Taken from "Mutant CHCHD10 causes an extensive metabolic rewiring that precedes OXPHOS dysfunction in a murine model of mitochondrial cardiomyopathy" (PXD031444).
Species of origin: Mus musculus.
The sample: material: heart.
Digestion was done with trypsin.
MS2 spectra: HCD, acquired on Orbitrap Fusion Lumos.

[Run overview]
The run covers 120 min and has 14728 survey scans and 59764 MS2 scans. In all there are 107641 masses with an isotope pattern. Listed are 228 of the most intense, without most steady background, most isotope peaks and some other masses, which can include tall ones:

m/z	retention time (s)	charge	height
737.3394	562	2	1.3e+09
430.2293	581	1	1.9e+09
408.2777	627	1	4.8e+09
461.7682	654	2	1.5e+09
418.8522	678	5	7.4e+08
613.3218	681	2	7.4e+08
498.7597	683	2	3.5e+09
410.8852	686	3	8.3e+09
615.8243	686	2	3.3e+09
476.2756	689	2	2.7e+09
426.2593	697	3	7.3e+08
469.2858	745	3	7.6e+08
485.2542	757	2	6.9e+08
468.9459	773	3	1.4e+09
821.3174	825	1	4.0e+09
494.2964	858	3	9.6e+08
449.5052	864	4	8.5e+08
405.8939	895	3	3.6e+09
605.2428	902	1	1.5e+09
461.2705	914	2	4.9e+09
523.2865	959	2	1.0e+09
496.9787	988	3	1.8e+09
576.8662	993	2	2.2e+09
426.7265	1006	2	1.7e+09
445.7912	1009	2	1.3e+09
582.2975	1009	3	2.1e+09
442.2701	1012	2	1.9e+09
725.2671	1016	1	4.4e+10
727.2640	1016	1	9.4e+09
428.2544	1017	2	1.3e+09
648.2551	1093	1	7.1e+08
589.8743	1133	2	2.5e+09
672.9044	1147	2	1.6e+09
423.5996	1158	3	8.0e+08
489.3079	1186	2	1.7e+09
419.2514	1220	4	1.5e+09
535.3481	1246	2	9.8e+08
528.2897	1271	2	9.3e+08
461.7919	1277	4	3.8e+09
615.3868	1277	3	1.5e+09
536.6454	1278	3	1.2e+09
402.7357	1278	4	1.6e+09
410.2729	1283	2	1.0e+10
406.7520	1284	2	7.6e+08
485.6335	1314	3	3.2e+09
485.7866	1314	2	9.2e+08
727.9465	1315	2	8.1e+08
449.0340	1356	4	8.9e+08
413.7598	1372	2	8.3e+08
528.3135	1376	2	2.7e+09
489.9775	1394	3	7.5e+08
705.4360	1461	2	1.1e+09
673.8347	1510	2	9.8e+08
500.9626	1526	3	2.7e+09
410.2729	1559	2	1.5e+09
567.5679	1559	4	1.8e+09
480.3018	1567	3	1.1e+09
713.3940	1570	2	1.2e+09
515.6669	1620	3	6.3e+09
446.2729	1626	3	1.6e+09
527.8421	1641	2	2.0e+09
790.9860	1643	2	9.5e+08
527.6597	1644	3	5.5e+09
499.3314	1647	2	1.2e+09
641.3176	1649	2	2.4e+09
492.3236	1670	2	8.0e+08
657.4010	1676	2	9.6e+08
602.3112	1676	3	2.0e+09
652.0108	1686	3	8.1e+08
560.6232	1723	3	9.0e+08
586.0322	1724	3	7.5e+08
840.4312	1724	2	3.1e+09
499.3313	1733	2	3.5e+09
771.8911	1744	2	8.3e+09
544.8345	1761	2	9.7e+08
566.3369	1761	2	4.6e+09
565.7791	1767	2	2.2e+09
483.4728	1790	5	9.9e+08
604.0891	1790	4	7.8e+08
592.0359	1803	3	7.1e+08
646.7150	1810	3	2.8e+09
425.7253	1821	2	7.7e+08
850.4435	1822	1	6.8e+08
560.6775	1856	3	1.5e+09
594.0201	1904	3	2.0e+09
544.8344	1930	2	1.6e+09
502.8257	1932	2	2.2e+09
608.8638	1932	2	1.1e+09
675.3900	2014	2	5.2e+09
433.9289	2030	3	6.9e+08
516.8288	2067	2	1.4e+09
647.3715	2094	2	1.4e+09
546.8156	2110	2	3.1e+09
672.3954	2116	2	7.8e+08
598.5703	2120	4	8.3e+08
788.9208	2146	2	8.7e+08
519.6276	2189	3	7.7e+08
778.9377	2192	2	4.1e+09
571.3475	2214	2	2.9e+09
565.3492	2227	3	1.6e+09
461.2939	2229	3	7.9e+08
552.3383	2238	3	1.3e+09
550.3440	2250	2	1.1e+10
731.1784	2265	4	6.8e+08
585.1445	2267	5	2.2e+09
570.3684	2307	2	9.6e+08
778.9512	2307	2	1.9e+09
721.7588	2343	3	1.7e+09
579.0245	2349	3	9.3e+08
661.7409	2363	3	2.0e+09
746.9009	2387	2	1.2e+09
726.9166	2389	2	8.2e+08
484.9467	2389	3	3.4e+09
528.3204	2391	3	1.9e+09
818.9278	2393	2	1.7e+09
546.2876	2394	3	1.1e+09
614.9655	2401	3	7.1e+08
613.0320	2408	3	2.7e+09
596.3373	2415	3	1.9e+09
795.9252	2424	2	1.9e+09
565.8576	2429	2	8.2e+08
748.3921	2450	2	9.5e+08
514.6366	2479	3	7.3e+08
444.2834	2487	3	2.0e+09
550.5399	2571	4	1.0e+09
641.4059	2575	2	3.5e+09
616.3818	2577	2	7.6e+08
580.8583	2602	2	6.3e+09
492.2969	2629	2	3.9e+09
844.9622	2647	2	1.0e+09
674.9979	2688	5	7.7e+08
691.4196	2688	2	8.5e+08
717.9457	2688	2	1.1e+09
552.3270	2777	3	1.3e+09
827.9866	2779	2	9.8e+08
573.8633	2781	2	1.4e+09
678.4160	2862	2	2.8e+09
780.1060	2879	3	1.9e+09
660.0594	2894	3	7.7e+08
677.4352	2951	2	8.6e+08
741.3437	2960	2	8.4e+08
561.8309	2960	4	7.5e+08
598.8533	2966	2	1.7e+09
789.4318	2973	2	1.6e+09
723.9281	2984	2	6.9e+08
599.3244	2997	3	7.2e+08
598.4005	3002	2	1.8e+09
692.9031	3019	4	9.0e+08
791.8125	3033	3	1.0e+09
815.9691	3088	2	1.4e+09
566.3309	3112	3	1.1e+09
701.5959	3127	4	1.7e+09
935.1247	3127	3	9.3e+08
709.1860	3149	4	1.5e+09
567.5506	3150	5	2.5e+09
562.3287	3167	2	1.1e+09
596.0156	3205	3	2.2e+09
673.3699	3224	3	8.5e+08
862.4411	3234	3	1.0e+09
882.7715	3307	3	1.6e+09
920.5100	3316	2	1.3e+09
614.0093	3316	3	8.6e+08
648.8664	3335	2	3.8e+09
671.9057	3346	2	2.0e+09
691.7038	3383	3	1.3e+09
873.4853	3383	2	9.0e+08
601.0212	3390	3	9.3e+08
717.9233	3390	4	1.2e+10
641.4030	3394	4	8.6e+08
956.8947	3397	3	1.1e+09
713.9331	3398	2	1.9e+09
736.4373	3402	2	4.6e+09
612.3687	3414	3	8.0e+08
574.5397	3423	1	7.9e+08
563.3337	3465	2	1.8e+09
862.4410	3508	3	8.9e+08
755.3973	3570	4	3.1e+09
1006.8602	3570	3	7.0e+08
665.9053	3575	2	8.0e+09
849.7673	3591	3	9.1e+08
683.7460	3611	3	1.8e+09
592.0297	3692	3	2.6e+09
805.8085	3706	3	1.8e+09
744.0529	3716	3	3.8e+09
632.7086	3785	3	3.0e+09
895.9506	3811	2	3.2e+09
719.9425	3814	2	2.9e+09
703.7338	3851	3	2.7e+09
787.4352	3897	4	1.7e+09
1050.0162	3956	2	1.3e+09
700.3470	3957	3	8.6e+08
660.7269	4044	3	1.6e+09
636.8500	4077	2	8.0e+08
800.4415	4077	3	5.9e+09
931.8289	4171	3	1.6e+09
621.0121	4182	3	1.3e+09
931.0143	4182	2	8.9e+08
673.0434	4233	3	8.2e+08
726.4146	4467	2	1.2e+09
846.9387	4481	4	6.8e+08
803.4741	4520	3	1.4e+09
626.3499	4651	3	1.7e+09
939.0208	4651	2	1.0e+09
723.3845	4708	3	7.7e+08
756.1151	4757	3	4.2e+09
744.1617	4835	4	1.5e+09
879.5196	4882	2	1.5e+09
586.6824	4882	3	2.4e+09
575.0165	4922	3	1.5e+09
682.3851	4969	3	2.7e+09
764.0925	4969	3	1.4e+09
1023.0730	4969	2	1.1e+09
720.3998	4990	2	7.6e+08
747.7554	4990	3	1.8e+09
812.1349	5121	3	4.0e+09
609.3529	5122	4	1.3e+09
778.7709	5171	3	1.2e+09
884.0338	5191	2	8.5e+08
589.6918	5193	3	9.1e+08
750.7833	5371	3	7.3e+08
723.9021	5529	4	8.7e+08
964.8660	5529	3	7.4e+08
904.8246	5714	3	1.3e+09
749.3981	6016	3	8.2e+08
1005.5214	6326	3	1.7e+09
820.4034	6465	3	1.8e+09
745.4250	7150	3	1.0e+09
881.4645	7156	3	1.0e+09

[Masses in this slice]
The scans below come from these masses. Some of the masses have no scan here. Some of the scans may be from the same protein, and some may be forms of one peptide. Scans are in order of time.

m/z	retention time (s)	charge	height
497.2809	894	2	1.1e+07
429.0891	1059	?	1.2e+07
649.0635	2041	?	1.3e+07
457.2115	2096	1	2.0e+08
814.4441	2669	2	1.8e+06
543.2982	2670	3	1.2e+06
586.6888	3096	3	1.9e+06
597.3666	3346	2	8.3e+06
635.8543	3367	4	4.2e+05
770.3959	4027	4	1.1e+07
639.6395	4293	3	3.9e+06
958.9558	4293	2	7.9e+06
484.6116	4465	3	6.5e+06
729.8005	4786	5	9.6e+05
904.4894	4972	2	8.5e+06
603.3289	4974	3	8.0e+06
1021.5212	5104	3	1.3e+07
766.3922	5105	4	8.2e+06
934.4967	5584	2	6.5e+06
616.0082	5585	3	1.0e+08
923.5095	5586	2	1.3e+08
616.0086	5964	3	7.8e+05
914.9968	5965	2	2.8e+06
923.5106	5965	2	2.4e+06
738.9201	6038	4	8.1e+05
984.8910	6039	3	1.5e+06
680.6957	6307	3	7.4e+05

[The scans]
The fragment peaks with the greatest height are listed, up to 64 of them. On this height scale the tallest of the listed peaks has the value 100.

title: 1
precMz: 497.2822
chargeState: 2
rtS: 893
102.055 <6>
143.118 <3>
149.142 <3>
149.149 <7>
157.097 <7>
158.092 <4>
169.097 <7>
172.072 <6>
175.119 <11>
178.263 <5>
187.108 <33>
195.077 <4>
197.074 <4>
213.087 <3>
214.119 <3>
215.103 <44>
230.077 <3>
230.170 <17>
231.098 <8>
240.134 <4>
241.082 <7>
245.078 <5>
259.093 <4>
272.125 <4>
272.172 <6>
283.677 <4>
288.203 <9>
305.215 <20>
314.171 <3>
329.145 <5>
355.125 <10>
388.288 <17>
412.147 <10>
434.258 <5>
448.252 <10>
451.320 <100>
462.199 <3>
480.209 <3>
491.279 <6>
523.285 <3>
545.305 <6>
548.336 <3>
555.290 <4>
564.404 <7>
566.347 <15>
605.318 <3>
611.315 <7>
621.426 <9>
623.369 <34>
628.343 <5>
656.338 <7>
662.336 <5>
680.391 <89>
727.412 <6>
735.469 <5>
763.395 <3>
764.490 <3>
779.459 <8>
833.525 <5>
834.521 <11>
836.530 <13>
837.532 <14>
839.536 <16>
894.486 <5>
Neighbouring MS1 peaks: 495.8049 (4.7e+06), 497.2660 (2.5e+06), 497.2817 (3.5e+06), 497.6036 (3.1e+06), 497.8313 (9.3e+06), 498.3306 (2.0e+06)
What each peak is: 157.097 -> int(VG), 187.108 -> a2, 214.119 -> int(VGG), 215.103 -> b2, 230.077 -> int(GGD), 272.125 -> int(DVG), 305.215 -> whole tag, 314.171 -> b3, 329.145 -> int(DVGG), 451.320 -> y1, 548.336 -> y2-H2O, 566.347 -> y2, 623.369 -> y3, 680.391 -> y4, 779.459 -> y5, 894.486 -> y6
Suggested sequence: VDVGGDK[TMTpro]
How sure: very strong
From: Cystatin-B (Cstb, Q62426)

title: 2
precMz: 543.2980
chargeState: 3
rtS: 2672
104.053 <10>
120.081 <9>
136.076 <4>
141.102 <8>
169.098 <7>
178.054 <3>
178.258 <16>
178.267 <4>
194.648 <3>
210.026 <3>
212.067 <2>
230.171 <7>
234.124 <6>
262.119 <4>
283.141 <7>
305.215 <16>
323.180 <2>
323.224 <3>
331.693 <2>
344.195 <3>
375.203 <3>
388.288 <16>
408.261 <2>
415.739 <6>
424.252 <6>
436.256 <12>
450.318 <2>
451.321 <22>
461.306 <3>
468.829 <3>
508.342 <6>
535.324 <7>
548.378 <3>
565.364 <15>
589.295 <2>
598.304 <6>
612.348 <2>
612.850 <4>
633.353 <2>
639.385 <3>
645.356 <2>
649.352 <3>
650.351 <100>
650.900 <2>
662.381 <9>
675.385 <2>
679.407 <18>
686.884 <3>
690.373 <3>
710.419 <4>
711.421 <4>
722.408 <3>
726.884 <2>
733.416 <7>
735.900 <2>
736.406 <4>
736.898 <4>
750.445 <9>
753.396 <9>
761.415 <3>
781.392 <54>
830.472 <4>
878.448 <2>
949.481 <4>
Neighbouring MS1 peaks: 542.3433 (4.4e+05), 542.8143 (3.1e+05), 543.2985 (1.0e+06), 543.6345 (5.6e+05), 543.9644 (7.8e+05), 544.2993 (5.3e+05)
What each peak is: 104.053 -> M immonium, 141.102 -> int(PA-CO), 169.098 -> int(PA), 283.141 -> int(PAN), 305.215 -> whole tag, 331.693 -> y3-NH3²⁺, 408.261 -> a1, 415.739 -> y5-NH3²⁺, 424.252 -> y5²⁺, 436.256 -> b1, 451.321 -> y1, 535.324 -> b2, 565.364 -> y2, 650.351 -> b3, 662.381 -> y3-NH3, 679.407 -> y3, 733.416 -> y4-NH3, 750.445 -> y4, 753.396 -> a4, 781.392 -> b4, 830.472 -> y5-NH3, 878.448 -> b5, 949.481 -> b6
Suggested sequence: [TMTpro]-MVDMPANNK[TMTpro]
How sure: very strong
From: Methyltransferase-like 26 (Mettl26, Q9DCS2)

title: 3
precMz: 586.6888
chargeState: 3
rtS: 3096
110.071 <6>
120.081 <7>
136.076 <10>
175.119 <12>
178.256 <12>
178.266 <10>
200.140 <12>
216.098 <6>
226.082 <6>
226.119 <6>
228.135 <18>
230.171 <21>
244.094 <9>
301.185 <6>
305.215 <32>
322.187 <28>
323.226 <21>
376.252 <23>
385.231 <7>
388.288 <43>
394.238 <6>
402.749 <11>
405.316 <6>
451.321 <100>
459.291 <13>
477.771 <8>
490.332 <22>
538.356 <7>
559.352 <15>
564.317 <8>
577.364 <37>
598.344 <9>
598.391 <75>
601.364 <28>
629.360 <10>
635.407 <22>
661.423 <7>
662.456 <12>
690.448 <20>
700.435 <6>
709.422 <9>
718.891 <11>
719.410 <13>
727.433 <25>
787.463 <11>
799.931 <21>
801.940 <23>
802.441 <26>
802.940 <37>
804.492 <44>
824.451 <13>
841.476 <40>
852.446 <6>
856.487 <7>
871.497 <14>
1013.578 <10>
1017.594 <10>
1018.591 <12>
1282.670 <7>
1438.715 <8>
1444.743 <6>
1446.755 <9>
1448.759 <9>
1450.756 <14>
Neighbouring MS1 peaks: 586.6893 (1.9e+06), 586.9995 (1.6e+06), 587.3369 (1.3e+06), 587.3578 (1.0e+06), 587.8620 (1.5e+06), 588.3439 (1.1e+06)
What each peak is: 120.081 -> F immonium, 200.140 -> int(LN-CO), 216.098 -> int(NE-CO), 226.082 -> int(NE-H2O), 228.135 -> int(LN), 244.094 -> int(NE), 305.215 -> whole tag, 394.238 -> b5-NH3²⁺, 402.749 -> b5²⁺, 405.316 -> a1, 451.321 -> y1, 459.291 -> b6²⁺, 490.332 -> b2, 559.352 -> b3-H2O, 577.364 -> b3, 598.391 -> y2, 662.456 -> a4, 690.448 -> b4, 709.422 -> y3-H2O, 727.433 -> y3, 787.463 -> b5-NH3, 804.492 -> b5, 824.451 -> y4-NH3, 841.476 -> y4
Suggested sequence: K[TMTpro]GSLNINEFK[TMTpro]
How sure: strong
Competing matches: [TMTpro]-KGSLNINEFK[TMTpro] [very weak]
The peaks do not settle the modification site.
From: Protein S100-A13 (S100a13, P97352)

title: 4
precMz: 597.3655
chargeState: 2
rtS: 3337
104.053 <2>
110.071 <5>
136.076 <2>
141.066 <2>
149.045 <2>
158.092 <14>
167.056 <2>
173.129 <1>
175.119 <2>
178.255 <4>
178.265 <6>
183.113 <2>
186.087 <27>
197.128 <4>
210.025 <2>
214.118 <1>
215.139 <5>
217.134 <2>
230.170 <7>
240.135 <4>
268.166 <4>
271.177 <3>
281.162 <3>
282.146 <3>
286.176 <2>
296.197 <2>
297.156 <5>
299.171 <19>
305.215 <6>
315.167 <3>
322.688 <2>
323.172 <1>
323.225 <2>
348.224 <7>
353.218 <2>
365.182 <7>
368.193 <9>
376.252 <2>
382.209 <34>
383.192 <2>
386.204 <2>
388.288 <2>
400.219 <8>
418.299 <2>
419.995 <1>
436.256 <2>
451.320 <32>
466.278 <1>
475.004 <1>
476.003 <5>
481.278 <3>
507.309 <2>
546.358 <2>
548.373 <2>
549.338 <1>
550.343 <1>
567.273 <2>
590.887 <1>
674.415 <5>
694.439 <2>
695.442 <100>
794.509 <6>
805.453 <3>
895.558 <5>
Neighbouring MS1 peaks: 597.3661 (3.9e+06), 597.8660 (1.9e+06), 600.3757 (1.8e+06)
What each peak is: 158.092 -> a2, 186.087 -> b2, 197.128 -> int(VP), 215.139 -> int(IT), 268.166 -> int(AIT-H2O), 271.177 -> a3, 281.162 -> b3-H2O, 282.146 -> b3-NH3, 286.176 -> int(AIT), 299.171 -> b3, 305.215 -> whole tag, 382.209 -> b4-H2O, 383.192 -> b4-NH3, 400.219 -> b4, 451.320 -> y1, 481.278 -> b5-H2O, 695.442 -> y3, 794.509 -> y4, 895.558 -> y5
Suggested sequence: NAITVPFK[TMTpro]
How sure: very strong
From: Transcriptional regulator protein Pur-beta (Purb, O35295)

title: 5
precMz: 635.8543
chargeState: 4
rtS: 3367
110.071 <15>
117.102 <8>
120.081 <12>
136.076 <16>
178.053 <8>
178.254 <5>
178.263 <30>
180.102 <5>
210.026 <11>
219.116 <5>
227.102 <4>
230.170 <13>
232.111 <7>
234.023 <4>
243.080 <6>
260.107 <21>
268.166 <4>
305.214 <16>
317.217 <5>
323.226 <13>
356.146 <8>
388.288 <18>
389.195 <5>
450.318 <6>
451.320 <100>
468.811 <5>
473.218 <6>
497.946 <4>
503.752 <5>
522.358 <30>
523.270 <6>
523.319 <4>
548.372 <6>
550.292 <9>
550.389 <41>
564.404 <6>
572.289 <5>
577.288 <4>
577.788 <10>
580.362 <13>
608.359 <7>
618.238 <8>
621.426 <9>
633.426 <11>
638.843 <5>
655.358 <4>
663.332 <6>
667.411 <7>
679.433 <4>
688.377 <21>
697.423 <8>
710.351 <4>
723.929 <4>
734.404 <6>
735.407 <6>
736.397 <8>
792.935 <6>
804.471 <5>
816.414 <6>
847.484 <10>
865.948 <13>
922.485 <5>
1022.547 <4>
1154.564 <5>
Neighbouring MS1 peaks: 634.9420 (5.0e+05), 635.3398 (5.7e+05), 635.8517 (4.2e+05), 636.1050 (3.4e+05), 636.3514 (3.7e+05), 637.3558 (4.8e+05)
What each peak is: 110.071 -> H immonium, 120.081 -> F immonium, 232.111 -> a2, 260.107 -> b2, 305.214 -> whole tag, 356.146 -> int(PEE), 451.320 -> y1, 473.218 -> b4, 550.389 -> y2, 572.289 -> b5, 633.426 -> y3-CH4SO, 667.411 -> int(SFK[TMTpro]), 688.377 -> b9²⁺, 697.423 -> y3, 804.471 -> int(HSFK[TMTpro]), 865.948 -> b12²⁺, 922.485 -> b13²⁺
Suggested sequence: VC[Carbamidomethyl]VNVHSFK[TMTpro]PEELM[Oxidation]VK[TMTpro]
How sure: very strong
From: Heat shock protein beta-8 (Hspb8, Q9JK92)

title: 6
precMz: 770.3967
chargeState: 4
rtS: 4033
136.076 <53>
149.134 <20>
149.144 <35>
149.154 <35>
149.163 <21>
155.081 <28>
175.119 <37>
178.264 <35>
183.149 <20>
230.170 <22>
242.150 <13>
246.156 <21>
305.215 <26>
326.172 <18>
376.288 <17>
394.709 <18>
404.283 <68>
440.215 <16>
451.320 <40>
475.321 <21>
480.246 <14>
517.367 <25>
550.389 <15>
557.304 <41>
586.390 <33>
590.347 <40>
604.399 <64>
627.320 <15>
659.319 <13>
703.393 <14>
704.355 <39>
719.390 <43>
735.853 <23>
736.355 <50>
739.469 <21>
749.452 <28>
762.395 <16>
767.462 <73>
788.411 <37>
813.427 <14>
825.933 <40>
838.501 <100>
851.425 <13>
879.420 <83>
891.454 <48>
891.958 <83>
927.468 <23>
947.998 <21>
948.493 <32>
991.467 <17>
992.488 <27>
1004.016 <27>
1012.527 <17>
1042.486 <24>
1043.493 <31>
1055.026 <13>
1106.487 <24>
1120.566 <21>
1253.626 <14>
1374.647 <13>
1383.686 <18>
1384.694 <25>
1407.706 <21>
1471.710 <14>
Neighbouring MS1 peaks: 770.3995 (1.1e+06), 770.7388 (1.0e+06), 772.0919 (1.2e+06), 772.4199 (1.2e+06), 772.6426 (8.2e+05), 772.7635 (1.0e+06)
What each peak is: 175.119 -> y1, 305.215 -> whole tag, 376.288 -> a1, 404.283 -> b1, 475.321 -> b2, 557.304 -> y5, 590.347 -> b3, 719.390 -> b4, 851.425 -> a5, 879.420 -> b5, 1120.566 -> b7
Suggested sequence: [TMTpro]-VADEC[Carbamidomethyl]IQIMGGMGFM[Oxidation]K[TMTpro]EPGVER
How sure: very weak
Competing matches: [TMTpro]-VADEC[Carbamidomethyl]IQIMGGM[Oxidation]GFMK[TMTpro]EPGVER [very weak]; [TMTpro]-VADEC[Carbamidomethyl]IQIM[Oxidation]GGMGFMK[TMTpro]EPGVER [very weak]
The peaks do not settle the modification site.
From: Very long-chain specific acyl-CoA dehydrogenase, mitochondrial (Acadvl, P50544)

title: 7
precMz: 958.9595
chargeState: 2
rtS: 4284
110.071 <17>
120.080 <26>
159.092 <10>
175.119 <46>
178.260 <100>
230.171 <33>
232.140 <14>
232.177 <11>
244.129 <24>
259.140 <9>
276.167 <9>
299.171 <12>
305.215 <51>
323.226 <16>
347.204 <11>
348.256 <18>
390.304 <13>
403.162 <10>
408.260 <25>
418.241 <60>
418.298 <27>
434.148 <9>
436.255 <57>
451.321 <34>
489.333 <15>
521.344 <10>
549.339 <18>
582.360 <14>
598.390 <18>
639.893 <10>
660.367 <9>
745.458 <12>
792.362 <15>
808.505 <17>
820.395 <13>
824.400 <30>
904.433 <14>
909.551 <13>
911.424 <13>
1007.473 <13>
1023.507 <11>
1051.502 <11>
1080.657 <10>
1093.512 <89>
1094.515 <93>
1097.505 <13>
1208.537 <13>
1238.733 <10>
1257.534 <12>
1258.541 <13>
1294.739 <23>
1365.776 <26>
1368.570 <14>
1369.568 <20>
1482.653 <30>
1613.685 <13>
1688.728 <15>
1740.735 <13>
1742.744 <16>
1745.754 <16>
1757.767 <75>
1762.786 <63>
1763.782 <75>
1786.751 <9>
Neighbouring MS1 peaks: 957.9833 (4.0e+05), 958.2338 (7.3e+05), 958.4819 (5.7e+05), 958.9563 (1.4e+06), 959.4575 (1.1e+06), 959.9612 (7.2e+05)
What each peak is: 159.092 -> W immonium, 175.119 -> y1, 244.129 -> int(AAT), 259.140 -> y2-NH3, 276.167 -> y2, 305.215 -> whole tag, 347.204 -> y3, 403.162 -> int(C[Carbamidomethyl]IE), 408.260 -> a1, 418.241 -> y4, 434.148 -> int(SWC[Carbamidomethyl]), 436.255 -> b1, 521.344 -> a2, 549.339 -> b2, 660.367 -> y6, 820.395 -> y7, 824.400 -> b4, 911.424 -> b5, 1093.512 -> y9, 1094.515 -> y9 M+1, 1097.505 -> b6, 1208.537 -> y10, 1257.534 -> b7, 1258.541 -> b7 M+1, 1368.570 -> y11, 1369.568 -> y11 M+1
Suggested sequence: [TMTpro]-MLC[Carbamidomethyl]DSWC[Carbamidomethyl]IEAATR
How sure: very strong
From: Very long-chain specific acyl-CoA dehydrogenase, mitochondrial (Acadvl, P50544)

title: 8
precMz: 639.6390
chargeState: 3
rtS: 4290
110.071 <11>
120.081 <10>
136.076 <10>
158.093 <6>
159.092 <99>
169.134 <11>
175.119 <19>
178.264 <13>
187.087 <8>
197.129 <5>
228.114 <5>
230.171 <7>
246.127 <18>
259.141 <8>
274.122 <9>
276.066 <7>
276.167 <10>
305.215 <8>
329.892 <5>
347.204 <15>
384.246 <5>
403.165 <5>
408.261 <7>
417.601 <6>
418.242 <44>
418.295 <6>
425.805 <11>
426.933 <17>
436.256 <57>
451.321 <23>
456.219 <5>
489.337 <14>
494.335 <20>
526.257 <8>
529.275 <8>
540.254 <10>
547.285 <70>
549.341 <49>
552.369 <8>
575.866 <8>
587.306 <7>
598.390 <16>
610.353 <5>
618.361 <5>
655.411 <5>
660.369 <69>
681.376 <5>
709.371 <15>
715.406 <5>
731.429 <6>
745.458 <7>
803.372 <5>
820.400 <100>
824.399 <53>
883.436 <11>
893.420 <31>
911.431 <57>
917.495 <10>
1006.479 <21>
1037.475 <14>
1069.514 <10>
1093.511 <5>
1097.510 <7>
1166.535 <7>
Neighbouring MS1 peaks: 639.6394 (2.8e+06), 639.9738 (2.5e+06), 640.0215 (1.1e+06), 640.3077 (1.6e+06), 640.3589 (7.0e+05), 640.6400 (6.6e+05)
The same neutral mass as scan 7, in a different charge state and at about the same time. Shared peaks include that scan's b6, y1, y2, y3, y4, y6, y7 and y9.
What each peak is: 158.093 -> y1-NH3, 159.092 -> W immonium, 175.119 -> y1, 246.127 -> int(LC[Carbamidomethyl]-CO), 259.141 -> y2-NH3, 274.122 -> int(LC[Carbamidomethyl]), 276.066 -> int(C[Carbamidomethyl]D), 276.167 -> y2, 305.215 -> whole tag, 347.204 -> y3, 403.165 -> int(C[Carbamidomethyl]IE), 408.261 -> a1, 418.242 -> y4, 436.256 -> b1, 529.275 -> y5-H2O, 547.285 -> y5, 549.341 -> b2, 660.369 -> y6, 681.376 -> a3, 709.371 -> b3, 803.372 -> y7-NH3, 820.400 -> y7, 824.399 -> b4, 883.436 -> a5, 893.420 -> b5-H2O, 911.431 -> b5, 1006.479 -> y8, 1069.514 -> a6, 1093.511 -> y9, 1097.510 -> b6
Suggested sequence: [TMTpro]-MLC[Carbamidomethyl]DSWC[Carbamidomethyl]IEAATR
How sure: very strong
From: Very long-chain specific acyl-CoA dehydrogenase, mitochondrial (Acadvl, P50544)

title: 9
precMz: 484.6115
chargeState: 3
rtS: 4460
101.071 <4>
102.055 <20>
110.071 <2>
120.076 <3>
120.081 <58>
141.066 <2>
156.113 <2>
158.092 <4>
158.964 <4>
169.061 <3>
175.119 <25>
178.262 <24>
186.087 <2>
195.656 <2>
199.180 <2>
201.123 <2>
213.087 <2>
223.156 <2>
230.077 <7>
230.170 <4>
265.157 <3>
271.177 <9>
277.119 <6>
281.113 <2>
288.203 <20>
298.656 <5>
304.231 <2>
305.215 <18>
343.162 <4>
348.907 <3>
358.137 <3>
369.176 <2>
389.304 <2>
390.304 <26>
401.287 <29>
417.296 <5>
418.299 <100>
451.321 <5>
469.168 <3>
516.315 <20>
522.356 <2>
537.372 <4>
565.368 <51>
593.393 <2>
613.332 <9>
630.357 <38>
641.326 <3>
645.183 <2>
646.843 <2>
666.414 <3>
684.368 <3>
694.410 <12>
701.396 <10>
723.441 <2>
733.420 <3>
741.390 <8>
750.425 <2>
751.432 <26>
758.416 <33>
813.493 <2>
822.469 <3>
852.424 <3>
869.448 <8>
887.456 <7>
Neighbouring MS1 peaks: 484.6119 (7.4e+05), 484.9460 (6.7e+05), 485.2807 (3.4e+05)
What each peak is: 102.055 -> E immonium, 120.081 -> F immonium, 158.092 -> y1-NH3, 175.119 -> y1, 186.087 -> int(AN), 230.077 -> int(ND), 271.177 -> y2-NH3, 277.119 -> int(FE), 288.203 -> y2, 305.215 -> whole tag, 343.162 -> int(NDI), 358.137 -> int(GAND), 390.304 -> a1, 401.287 -> y3, 418.299 -> b1, 516.315 -> y4, 537.372 -> a2, 565.368 -> b2, 613.332 -> y5-NH3, 630.357 -> y5, 666.414 -> a3, 684.368 -> y6-NH3, 694.410 -> b3, 701.396 -> y6, 723.441 -> a4, 733.420 -> b4-H2O, 741.390 -> y7-NH3, 751.432 -> b4, 758.416 -> y7, 822.469 -> b5, 869.448 -> y8-H2O, 887.456 -> y8
Suggested sequence: [TMTpro]-IFEGANDILR
How sure: very strong
From: Very long-chain specific acyl-CoA dehydrogenase, mitochondrial (Acadvl, P50544)

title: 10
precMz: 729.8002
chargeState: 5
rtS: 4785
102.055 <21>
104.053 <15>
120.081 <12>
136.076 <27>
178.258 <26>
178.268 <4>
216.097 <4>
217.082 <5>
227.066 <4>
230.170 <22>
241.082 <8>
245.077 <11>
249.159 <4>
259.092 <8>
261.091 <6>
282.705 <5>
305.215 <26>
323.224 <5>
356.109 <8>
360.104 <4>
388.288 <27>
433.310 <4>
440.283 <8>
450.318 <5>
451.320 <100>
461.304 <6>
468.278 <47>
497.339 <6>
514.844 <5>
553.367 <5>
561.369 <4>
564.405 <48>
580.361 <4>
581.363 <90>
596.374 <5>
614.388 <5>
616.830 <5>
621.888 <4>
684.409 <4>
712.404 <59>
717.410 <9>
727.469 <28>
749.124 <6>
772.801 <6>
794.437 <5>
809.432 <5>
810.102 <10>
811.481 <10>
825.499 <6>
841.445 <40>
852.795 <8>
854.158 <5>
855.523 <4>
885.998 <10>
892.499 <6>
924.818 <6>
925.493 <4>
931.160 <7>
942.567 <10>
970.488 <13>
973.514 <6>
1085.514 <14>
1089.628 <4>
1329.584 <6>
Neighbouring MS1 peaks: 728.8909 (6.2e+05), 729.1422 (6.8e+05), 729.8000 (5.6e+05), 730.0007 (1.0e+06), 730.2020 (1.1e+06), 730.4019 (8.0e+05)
What each peak is: 102.055 -> E immonium, 104.053 -> M immonium, 120.081 -> F immonium, 136.076 -> Y immonium, 216.097 -> int(SQ), 217.082 -> int(ED-CO), 227.066 -> int(ED-H2O), 241.082 -> int(EE-H2O), 245.077 -> int(ED), 259.092 -> int(EE), 261.091 -> int(ME), 282.705 -> y2²⁺, 305.215 -> whole tag, 360.104 -> int(DED), 433.310 -> y1-H2O, 440.283 -> a1, 451.320 -> y1, 468.278 -> b1, 553.367 -> a2, 561.369 -> int(K[TMTpro]Q), 564.405 -> y2, 581.363 -> b2, 596.374 -> int(YK[TMTpro]), 684.409 -> a3, 712.404 -> b3, 727.469 -> y3, 749.124 -> y10³⁺, 772.801 -> y11³⁺, 810.102 -> b12³⁺, 825.499 -> y8²⁺, 841.445 -> b4, 852.795 -> b13³⁺, 854.158 -> y13³⁺, 855.523 -> y4, 892.499 -> y14³⁺, 942.567 -> y5, 970.488 -> b5, 973.514 -> b16³⁺, 1085.514 -> b6, 1089.628 -> y6, 1329.584 -> b8
Suggested sequence: [TMTpro]-YLMEEDEDAYK[TMTpro]K[TMTpro]QFSQYIK[TMTpro]
How sure: very strong
From: Large ribosomal subunit protein uL18 (Rpl5, P47962)

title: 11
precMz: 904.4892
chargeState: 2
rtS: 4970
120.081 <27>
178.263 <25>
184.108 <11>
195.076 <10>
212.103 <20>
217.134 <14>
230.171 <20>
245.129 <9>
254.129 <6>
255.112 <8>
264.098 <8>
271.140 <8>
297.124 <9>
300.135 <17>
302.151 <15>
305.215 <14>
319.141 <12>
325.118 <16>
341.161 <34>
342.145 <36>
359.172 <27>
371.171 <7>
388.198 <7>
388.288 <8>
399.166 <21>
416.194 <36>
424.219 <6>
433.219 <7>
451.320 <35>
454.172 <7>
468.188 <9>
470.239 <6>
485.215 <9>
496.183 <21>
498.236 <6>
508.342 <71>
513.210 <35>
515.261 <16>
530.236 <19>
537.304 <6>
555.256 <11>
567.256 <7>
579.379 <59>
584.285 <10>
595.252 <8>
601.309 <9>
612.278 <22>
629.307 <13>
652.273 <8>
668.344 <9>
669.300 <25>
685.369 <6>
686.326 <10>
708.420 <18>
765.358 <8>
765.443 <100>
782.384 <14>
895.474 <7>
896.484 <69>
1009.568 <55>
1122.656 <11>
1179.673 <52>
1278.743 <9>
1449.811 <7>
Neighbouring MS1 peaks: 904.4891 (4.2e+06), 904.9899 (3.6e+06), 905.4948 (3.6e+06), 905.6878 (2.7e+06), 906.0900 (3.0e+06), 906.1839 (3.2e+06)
What each peak is: 120.081 -> F immonium, 184.108 -> a2, 195.076 -> b2-NH3, 212.103 -> b2, 217.134 -> int(PF-CO), 245.129 -> int(PF), 271.140 -> int(GNV), 302.151 -> int(PFG), 305.215 -> whole tag, 319.141 -> int(FGN), 341.161 -> b3-H2O, 342.145 -> b3-NH3, 359.172 -> b3, 388.198 -> a4, 399.166 -> b4-NH3, 416.194 -> b4, 451.320 -> y1, 508.342 -> y2, 513.210 -> b5-NH3, 515.261 -> int(PFGNV), 530.236 -> b5, 579.379 -> y3, 601.309 -> a6, 612.278 -> b6-NH3, 629.307 -> b6, 669.300 -> b7-NH3, 686.326 -> b7, 708.420 -> y4, 765.443 -> y5, 782.384 -> b8-NH3, 896.484 -> y6, 1009.568 -> y7, 1122.656 -> y8, 1179.673 -> y9, 1278.743 -> y10, 1449.811 -> y12
Suggested sequence: NPFGNVGLLMGEAGK[TMTpro]
How sure: very strong
From: Very long-chain specific acyl-CoA dehydrogenase, mitochondrial (Acadvl, P50544)

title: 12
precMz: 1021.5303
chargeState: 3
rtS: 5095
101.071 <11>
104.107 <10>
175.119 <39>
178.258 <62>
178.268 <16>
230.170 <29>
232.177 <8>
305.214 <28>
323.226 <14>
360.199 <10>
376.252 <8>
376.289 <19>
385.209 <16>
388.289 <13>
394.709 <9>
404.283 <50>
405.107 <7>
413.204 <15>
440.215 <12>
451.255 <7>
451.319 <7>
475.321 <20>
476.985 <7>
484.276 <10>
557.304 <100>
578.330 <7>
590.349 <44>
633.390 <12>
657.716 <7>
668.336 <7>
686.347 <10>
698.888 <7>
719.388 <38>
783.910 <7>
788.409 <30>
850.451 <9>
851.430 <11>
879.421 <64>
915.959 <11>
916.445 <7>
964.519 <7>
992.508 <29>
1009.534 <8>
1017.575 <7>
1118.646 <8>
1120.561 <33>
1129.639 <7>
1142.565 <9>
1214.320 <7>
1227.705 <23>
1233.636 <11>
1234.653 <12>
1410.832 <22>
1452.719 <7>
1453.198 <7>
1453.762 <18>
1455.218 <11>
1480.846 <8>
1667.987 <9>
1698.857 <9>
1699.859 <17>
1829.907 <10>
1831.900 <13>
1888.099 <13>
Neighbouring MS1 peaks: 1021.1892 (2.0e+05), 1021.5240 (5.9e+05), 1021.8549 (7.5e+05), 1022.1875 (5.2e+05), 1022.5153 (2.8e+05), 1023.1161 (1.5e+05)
What each peak is: 101.071 -> Q immonium, 175.119 -> y1, 305.214 -> whole tag, 376.289 -> a1, 404.283 -> b1, 405.107 -> int(DEC[Carbamidomethyl]), 475.321 -> b2, 557.304 -> y5, 590.349 -> b3, 668.336 -> y6-H2O, 686.347 -> y6, 698.888 -> y9²⁺, 719.388 -> b4, 783.910 -> y11-H2O²⁺, 851.430 -> a5, 879.421 -> b5, 992.508 -> b6, 1118.646 -> y7, 1120.561 -> b7, 1233.636 -> b8, 1453.762 -> y10, 1698.857 -> y13, 1699.859 -> y13 M+1, 1829.907 -> y14
Suggested sequence: [TMTpro]-VADEC[Carbamidomethyl]IQIMGGMGFMK[TMTpro]EPGVER
How sure: strong
From: Very long-chain specific acyl-CoA dehydrogenase, mitochondrial (Acadvl, P50544)

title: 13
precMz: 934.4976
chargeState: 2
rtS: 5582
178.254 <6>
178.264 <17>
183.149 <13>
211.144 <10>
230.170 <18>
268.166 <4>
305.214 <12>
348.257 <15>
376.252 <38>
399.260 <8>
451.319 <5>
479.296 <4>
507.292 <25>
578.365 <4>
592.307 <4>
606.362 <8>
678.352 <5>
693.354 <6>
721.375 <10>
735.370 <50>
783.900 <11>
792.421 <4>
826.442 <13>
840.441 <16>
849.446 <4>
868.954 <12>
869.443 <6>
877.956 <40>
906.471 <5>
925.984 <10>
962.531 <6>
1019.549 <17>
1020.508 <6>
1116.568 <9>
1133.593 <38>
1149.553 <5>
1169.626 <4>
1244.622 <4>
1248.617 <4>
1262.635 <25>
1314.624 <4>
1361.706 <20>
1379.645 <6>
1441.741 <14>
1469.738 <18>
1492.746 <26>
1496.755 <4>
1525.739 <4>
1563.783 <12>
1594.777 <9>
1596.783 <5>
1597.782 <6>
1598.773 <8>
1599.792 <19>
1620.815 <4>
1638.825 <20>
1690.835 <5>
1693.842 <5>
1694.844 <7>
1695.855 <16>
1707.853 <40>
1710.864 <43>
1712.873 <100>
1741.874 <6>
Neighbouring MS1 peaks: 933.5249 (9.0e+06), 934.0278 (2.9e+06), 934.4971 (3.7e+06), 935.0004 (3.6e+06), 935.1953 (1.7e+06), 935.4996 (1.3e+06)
What each peak is: none
Suggested sequence: unknown

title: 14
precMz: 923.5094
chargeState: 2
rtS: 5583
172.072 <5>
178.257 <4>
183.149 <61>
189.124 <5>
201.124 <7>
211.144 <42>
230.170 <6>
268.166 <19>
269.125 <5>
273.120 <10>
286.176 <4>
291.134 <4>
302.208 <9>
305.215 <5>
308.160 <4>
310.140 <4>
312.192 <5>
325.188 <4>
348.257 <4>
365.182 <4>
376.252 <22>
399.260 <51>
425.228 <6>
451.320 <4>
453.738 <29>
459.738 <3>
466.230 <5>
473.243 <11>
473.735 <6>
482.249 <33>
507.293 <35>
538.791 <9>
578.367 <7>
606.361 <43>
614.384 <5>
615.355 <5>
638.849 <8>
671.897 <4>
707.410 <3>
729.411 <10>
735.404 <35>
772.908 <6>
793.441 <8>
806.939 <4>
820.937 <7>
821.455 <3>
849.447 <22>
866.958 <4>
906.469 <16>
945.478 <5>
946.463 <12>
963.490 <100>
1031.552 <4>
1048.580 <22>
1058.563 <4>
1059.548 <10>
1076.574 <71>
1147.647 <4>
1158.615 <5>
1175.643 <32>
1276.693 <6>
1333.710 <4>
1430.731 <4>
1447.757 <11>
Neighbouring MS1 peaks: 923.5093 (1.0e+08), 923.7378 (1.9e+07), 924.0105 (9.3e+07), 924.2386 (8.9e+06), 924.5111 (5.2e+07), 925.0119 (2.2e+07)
What each peak is: 172.072 -> int(NG), 183.149 -> int(PL-CO), 189.124 -> y2, 201.124 -> int(VT), 211.144 -> int(PL), 268.166 -> int(PLG), 269.125 -> int(GNP), 273.120 -> int(TGN), 302.208 -> y3, 305.215 -> whole tag, 325.188 -> int(NPL), 348.257 -> a1, 376.252 -> b1, 399.260 -> y4, 507.293 -> b2, 578.367 -> a3, 606.361 -> b3, 707.410 -> a4, 735.404 -> b4, 821.455 -> a5, 849.447 -> b5, 906.469 -> b6, 945.478 -> b7-H2O, 946.463 -> b7-NH3, 963.490 -> b7, 1048.580 -> a8, 1058.563 -> b8-H2O, 1059.548 -> b8-NH3, 1076.574 -> b8, 1147.647 -> a9, 1158.615 -> b9-NH3, 1175.643 -> b9, 1276.693 -> b10, 1333.710 -> b11, 1430.731 -> b12-NH3, 1447.757 -> b12
Suggested sequence: [TMTpro]-AMVENGGLVTGNPLGI
How sure: very strong
From: Very long-chain specific acyl-CoA dehydrogenase, mitochondrial (Acadvl, P50544)

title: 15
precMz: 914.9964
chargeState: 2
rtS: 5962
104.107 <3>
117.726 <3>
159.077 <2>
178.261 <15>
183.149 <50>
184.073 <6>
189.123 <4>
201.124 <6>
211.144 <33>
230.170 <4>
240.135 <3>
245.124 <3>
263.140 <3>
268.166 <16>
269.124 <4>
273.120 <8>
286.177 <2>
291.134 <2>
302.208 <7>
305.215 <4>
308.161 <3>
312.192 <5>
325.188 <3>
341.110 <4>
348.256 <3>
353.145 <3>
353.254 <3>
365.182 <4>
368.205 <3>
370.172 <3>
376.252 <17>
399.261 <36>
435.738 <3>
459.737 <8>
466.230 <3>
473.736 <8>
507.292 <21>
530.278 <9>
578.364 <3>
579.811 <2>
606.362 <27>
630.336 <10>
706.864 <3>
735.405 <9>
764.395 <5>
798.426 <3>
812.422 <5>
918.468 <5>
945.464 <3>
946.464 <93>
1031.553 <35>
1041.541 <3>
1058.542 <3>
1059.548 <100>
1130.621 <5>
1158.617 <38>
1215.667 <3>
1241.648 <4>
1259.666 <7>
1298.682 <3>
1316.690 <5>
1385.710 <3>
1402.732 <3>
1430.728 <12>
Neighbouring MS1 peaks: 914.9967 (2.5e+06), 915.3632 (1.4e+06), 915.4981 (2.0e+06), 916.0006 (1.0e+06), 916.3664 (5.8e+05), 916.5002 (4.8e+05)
Against scan 14, the neutral mass is about 17.03 Da lighter. Shared peaks include that scan's b1, b2, b3, b4, y2, y3 and y4. Shifted by that mass: that scan's b7 to 946.464, b8 to 1059.548, b9 to 1158.617, b10 to 1259.666, b11 to 1316.690.
What each peak is: 159.077 -> int(TG), 183.149 -> int(PL-CO), 189.123 -> y2, 201.124 -> int(VT), 211.144 -> int(PL), 268.166 -> int(PLG), 269.124 -> int(GNP), 273.120 -> int(TGN), 302.208 -> y3, 305.215 -> whole tag, 325.188 -> int(NPL), 341.110 -> int(EN[Ammonia-loss]GG), 348.256 -> a1, 370.172 -> int(TGNP), 376.252 -> b1, 399.261 -> y4, 507.292 -> b2, 578.364 -> a3, 606.362 -> b3, 735.405 -> b4, 918.468 -> a7, 946.464 -> b7, 1031.553 -> a8, 1041.541 -> b8-H2O, 1059.548 -> b8, 1130.621 -> a9, 1158.617 -> b9, 1241.648 -> b10-H2O, 1259.666 -> b10, 1298.682 -> b11-H2O, 1316.690 -> b11, 1402.732 -> a12, 1430.728 -> b12
Suggested sequence: [TMTpro]-AMVEN[Ammonia-loss]GGLVTGNPLGI
How sure: moderate
From: Very long-chain specific acyl-CoA dehydrogenase, mitochondrial (Acadvl, P50544), if the peptide is right

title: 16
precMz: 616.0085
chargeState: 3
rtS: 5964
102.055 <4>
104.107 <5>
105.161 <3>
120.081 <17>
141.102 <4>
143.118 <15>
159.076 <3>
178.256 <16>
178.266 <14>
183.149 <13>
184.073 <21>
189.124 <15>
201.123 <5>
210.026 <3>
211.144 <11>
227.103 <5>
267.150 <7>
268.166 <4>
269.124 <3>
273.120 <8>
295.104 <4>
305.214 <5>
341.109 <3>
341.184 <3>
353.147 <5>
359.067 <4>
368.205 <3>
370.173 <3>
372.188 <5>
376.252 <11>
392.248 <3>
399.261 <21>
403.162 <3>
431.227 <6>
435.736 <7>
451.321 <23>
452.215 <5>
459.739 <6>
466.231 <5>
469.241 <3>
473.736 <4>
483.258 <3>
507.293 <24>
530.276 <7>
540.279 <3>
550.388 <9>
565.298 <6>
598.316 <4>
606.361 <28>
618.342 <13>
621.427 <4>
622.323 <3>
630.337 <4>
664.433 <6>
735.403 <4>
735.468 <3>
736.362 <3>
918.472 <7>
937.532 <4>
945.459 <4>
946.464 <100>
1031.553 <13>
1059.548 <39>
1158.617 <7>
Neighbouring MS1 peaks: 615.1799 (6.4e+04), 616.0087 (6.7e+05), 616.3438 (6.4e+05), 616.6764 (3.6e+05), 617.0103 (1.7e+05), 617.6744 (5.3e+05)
Same neutral mass as scan 14, at another charge, but 6 min later. Recurring here: that scan's b1, b2, b3, b4, y2 and y4.
What each peak is: 102.055 -> E immonium, 159.076 -> int(TG), 183.149 -> int(PL-CO), 189.124 -> y2, 201.123 -> int(VT), 211.144 -> int(PL), 268.166 -> int(PLG), 269.124 -> int(GNP), 273.120 -> int(TGN), 305.214 -> whole tag, 370.173 -> int(TGNP), 372.188 -> int(VTGN), 376.252 -> b1, 399.261 -> y4, 507.293 -> b2, 606.361 -> b3, 735.403 -> b4, 946.464 -> b7-NH3, 1059.548 -> b8-NH3, 1158.617 -> b9-NH3
Suggested sequence: [TMTpro]-AMVENGGLVTGNPLGI
How sure: strong
From: Very long-chain specific acyl-CoA dehydrogenase, mitochondrial (Acadvl, P50544)

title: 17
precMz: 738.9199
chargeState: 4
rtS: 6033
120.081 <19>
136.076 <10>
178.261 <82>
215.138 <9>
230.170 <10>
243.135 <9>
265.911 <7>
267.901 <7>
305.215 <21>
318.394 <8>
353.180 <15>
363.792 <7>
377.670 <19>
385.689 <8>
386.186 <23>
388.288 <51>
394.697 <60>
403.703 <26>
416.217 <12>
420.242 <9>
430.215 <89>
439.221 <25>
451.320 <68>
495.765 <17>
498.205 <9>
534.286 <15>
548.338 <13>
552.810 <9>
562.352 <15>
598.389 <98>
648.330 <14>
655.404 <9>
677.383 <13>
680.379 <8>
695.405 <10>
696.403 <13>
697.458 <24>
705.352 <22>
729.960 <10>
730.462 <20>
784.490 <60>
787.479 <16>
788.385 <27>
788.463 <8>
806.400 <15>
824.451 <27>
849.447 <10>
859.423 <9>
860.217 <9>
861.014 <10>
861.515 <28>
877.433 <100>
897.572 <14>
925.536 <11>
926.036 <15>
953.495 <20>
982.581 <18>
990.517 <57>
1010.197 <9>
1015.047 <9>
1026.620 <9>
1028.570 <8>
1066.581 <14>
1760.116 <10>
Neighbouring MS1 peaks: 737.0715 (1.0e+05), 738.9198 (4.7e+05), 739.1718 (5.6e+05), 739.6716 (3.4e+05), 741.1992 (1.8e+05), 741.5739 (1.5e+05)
What each peak is: 120.081 -> F immonium, 215.138 -> int(LE-CO), 243.135 -> int(LE), 305.215 -> whole tag, 420.242 -> b1, 451.320 -> y1, 534.286 -> b2, 548.338 -> int(DK[TMTpro]), 562.352 -> int(K[TMTpro]E), 598.389 -> y2, 648.330 -> b3, 677.383 -> int(DK[TMTpro]E), 695.405 -> int(FDK[TMTpro]), 697.458 -> y3, 705.352 -> b4, 729.960 -> y7²⁺, 784.490 -> y4, 787.479 -> y8²⁺, 788.385 -> b5-H2O, 806.400 -> b5, 824.451 -> int(EFDK[TMTpro]), 859.423 -> b6-H2O, 861.014 -> y9²⁺, 877.433 -> b6, 897.572 -> y5, 925.536 -> y10²⁺, 926.036 -> y10²⁺ M+1, 990.517 -> b7, 1026.620 -> y6
Suggested sequence: [TMTpro]-DNNGTALLEFDK[TMTpro]ELSVFK[TMTpro]
How sure: very strong
From: Inositol polyphosphate-5-phosphatase A (Inpp5a, Q7TNC9)

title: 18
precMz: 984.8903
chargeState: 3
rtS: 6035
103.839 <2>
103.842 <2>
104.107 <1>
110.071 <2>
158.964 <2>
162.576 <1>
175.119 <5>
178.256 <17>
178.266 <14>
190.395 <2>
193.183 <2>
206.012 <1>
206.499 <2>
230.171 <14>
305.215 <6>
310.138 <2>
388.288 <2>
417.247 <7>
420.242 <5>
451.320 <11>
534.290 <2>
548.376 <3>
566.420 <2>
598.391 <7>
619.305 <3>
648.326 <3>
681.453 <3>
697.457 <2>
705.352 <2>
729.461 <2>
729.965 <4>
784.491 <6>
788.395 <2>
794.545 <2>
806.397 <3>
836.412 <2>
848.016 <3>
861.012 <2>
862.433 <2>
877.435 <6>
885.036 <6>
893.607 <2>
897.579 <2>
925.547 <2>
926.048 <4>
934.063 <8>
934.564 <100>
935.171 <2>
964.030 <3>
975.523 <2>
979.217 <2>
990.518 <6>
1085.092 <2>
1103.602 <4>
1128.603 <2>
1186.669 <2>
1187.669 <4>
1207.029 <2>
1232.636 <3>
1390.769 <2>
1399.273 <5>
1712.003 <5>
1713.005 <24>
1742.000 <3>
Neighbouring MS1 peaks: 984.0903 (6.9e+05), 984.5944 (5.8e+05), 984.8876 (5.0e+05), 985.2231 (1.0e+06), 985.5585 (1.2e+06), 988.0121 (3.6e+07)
Same neutral mass as scan 17, at another charge and at about the same time. Shared peaks include that scan's b7, y1, y2, y3, y4, y5, y7²⁺ and y9²⁺.
What each peak is: 305.215 -> whole tag, 420.242 -> b1, 451.320 -> y1, 534.290 -> b2, 598.391 -> y2, 648.326 -> b3, 697.457 -> y3, 705.352 -> b4, 729.965 -> y7²⁺, 784.491 -> y4, 788.395 -> b5-H2O, 806.397 -> b5, 861.012 -> y9²⁺, 877.435 -> b6, 897.579 -> y5, 964.030 -> b12²⁺, 979.217 -> precursor-NH3³⁺, 990.518 -> b7, 1085.092 -> b14²⁺, 1103.602 -> b8, 1128.603 -> b15²⁺, 1232.636 -> b9
Suggested sequence: [TMTpro]-DNNGTALLEFDK[TMTpro]ELSVFK[TMTpro]
How sure: very strong
From: Inositol polyphosphate-5-phosphatase A (Inpp5a, Q7TNC9)

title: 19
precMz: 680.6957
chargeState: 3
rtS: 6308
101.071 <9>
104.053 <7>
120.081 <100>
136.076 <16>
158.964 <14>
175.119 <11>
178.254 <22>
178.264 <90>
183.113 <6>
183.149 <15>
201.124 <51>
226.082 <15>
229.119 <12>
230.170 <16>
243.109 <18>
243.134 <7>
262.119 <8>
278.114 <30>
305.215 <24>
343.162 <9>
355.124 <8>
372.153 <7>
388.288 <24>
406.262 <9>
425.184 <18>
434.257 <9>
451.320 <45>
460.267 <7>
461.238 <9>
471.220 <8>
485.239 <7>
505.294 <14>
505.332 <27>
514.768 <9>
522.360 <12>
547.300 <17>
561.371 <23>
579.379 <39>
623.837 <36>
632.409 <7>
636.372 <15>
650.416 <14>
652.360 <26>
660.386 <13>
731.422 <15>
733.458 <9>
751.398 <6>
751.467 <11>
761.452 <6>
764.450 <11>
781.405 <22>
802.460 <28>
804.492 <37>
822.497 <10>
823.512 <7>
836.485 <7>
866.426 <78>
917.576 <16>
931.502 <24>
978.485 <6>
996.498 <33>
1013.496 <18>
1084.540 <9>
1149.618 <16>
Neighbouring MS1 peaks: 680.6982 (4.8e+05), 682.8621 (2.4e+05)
What each peak is: 120.081 -> F immonium, 175.119 -> y1, 305.215 -> whole tag, 406.262 -> a1, 434.257 -> b1, 460.267 -> y3, 505.294 -> b2, 547.300 -> y4, 652.360 -> b3, 660.386 -> y5, 731.422 -> y6, 781.405 -> b4, 802.460 -> y7, 931.502 -> y8, 978.485 -> b7-H2O, 996.498 -> b7
Suggested sequence: [TMTpro]-EAFETGGLEAALSWVR
How sure: very strong
From: Immunity-related GTPase family Q protein (Irgq, Q8VIM9)

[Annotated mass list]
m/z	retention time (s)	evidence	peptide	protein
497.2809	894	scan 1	VDVGGDK[TMTpro]	Cstb
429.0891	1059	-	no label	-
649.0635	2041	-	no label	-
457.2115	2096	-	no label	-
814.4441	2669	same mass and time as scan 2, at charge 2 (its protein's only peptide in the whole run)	[TMTpro]-MVDMPANNK[TMTpro]	Mettl26 (rests on one peptide)
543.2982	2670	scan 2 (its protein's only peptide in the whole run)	[TMTpro]-MVDMPANNK[TMTpro]	Mettl26 (rests on one peptide)
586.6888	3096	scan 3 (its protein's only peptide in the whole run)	K[TMTpro]GSLNINEFK[TMTpro] (site uncertain)	S100a13 (rests on one peptide)
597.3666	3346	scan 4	NAITVPFK[TMTpro]	Purb
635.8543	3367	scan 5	VC[Carbamidomethyl]VNVHSFK[TMTpro]PEELM[Oxidation]VK[TMTpro]	Hspb8
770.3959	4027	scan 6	[TMTpro]-VADEC[Carbamidomethyl]IQIMGGMGFM[Oxidation]K[TMTpro]EPGVER (site uncertain)	Acadvl
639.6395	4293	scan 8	[TMTpro]-MLC[Carbamidomethyl]DSWC[Carbamidomethyl]IEAATR	Acadvl
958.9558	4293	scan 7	[TMTpro]-MLC[Carbamidomethyl]DSWC[Carbamidomethyl]IEAATR	Acadvl
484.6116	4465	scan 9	[TMTpro]-IFEGANDILR	Acadvl
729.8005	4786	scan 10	[TMTpro]-YLMEEDEDAYK[TMTpro]K[TMTpro]QFSQYIK[TMTpro]	Rpl5
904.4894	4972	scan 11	NPFGNVGLLMGEAGK[TMTpro]	Acadvl
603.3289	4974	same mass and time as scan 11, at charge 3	NPFGNVGLLMGEAGK[TMTpro]	Acadvl
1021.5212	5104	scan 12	[TMTpro]-VADEC[Carbamidomethyl]IQIMGGMGFMK[TMTpro]EPGVER	Acadvl
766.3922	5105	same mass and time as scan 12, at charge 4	[TMTpro]-VADEC[Carbamidomethyl]IQIMGGMGFMK[TMTpro]EPGVER	Acadvl
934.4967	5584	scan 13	no label	-
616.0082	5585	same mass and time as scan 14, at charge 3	[TMTpro]-AMVENGGLVTGNPLGI	Acadvl
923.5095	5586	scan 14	[TMTpro]-AMVENGGLVTGNPLGI	Acadvl
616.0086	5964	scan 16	[TMTpro]-AMVENGGLVTGNPLGI	Acadvl
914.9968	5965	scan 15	[TMTpro]-AMVEN[Ammonia-loss]GGLVTGNPLGI (uncertain)	Acadvl, if the peptide is right
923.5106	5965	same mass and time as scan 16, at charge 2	[TMTpro]-AMVENGGLVTGNPLGI	Acadvl
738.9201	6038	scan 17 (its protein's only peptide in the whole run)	[TMTpro]-DNNGTALLEFDK[TMTpro]ELSVFK[TMTpro]	Inpp5a (rests on one peptide)
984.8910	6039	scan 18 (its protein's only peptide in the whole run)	[TMTpro]-DNNGTALLEFDK[TMTpro]ELSVFK[TMTpro]	Inpp5a (rests on one peptide)
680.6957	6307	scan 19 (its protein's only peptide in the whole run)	[TMTpro]-EAFETGGLEAALSWVR	Irgq (rests on one peptide)

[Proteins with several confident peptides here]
- Scans 6, 7, 8, 9, 11, 12, 14 and 16: 5 peptides of Very long-chain specific acyl-CoA dehydrogenase, mitochondrial (Acadvl, P50544). These scans cover residues 430-451, 461-470, 494-508, 602-614 and 641-656 of its 656 residues. Scan 15 may belong here too.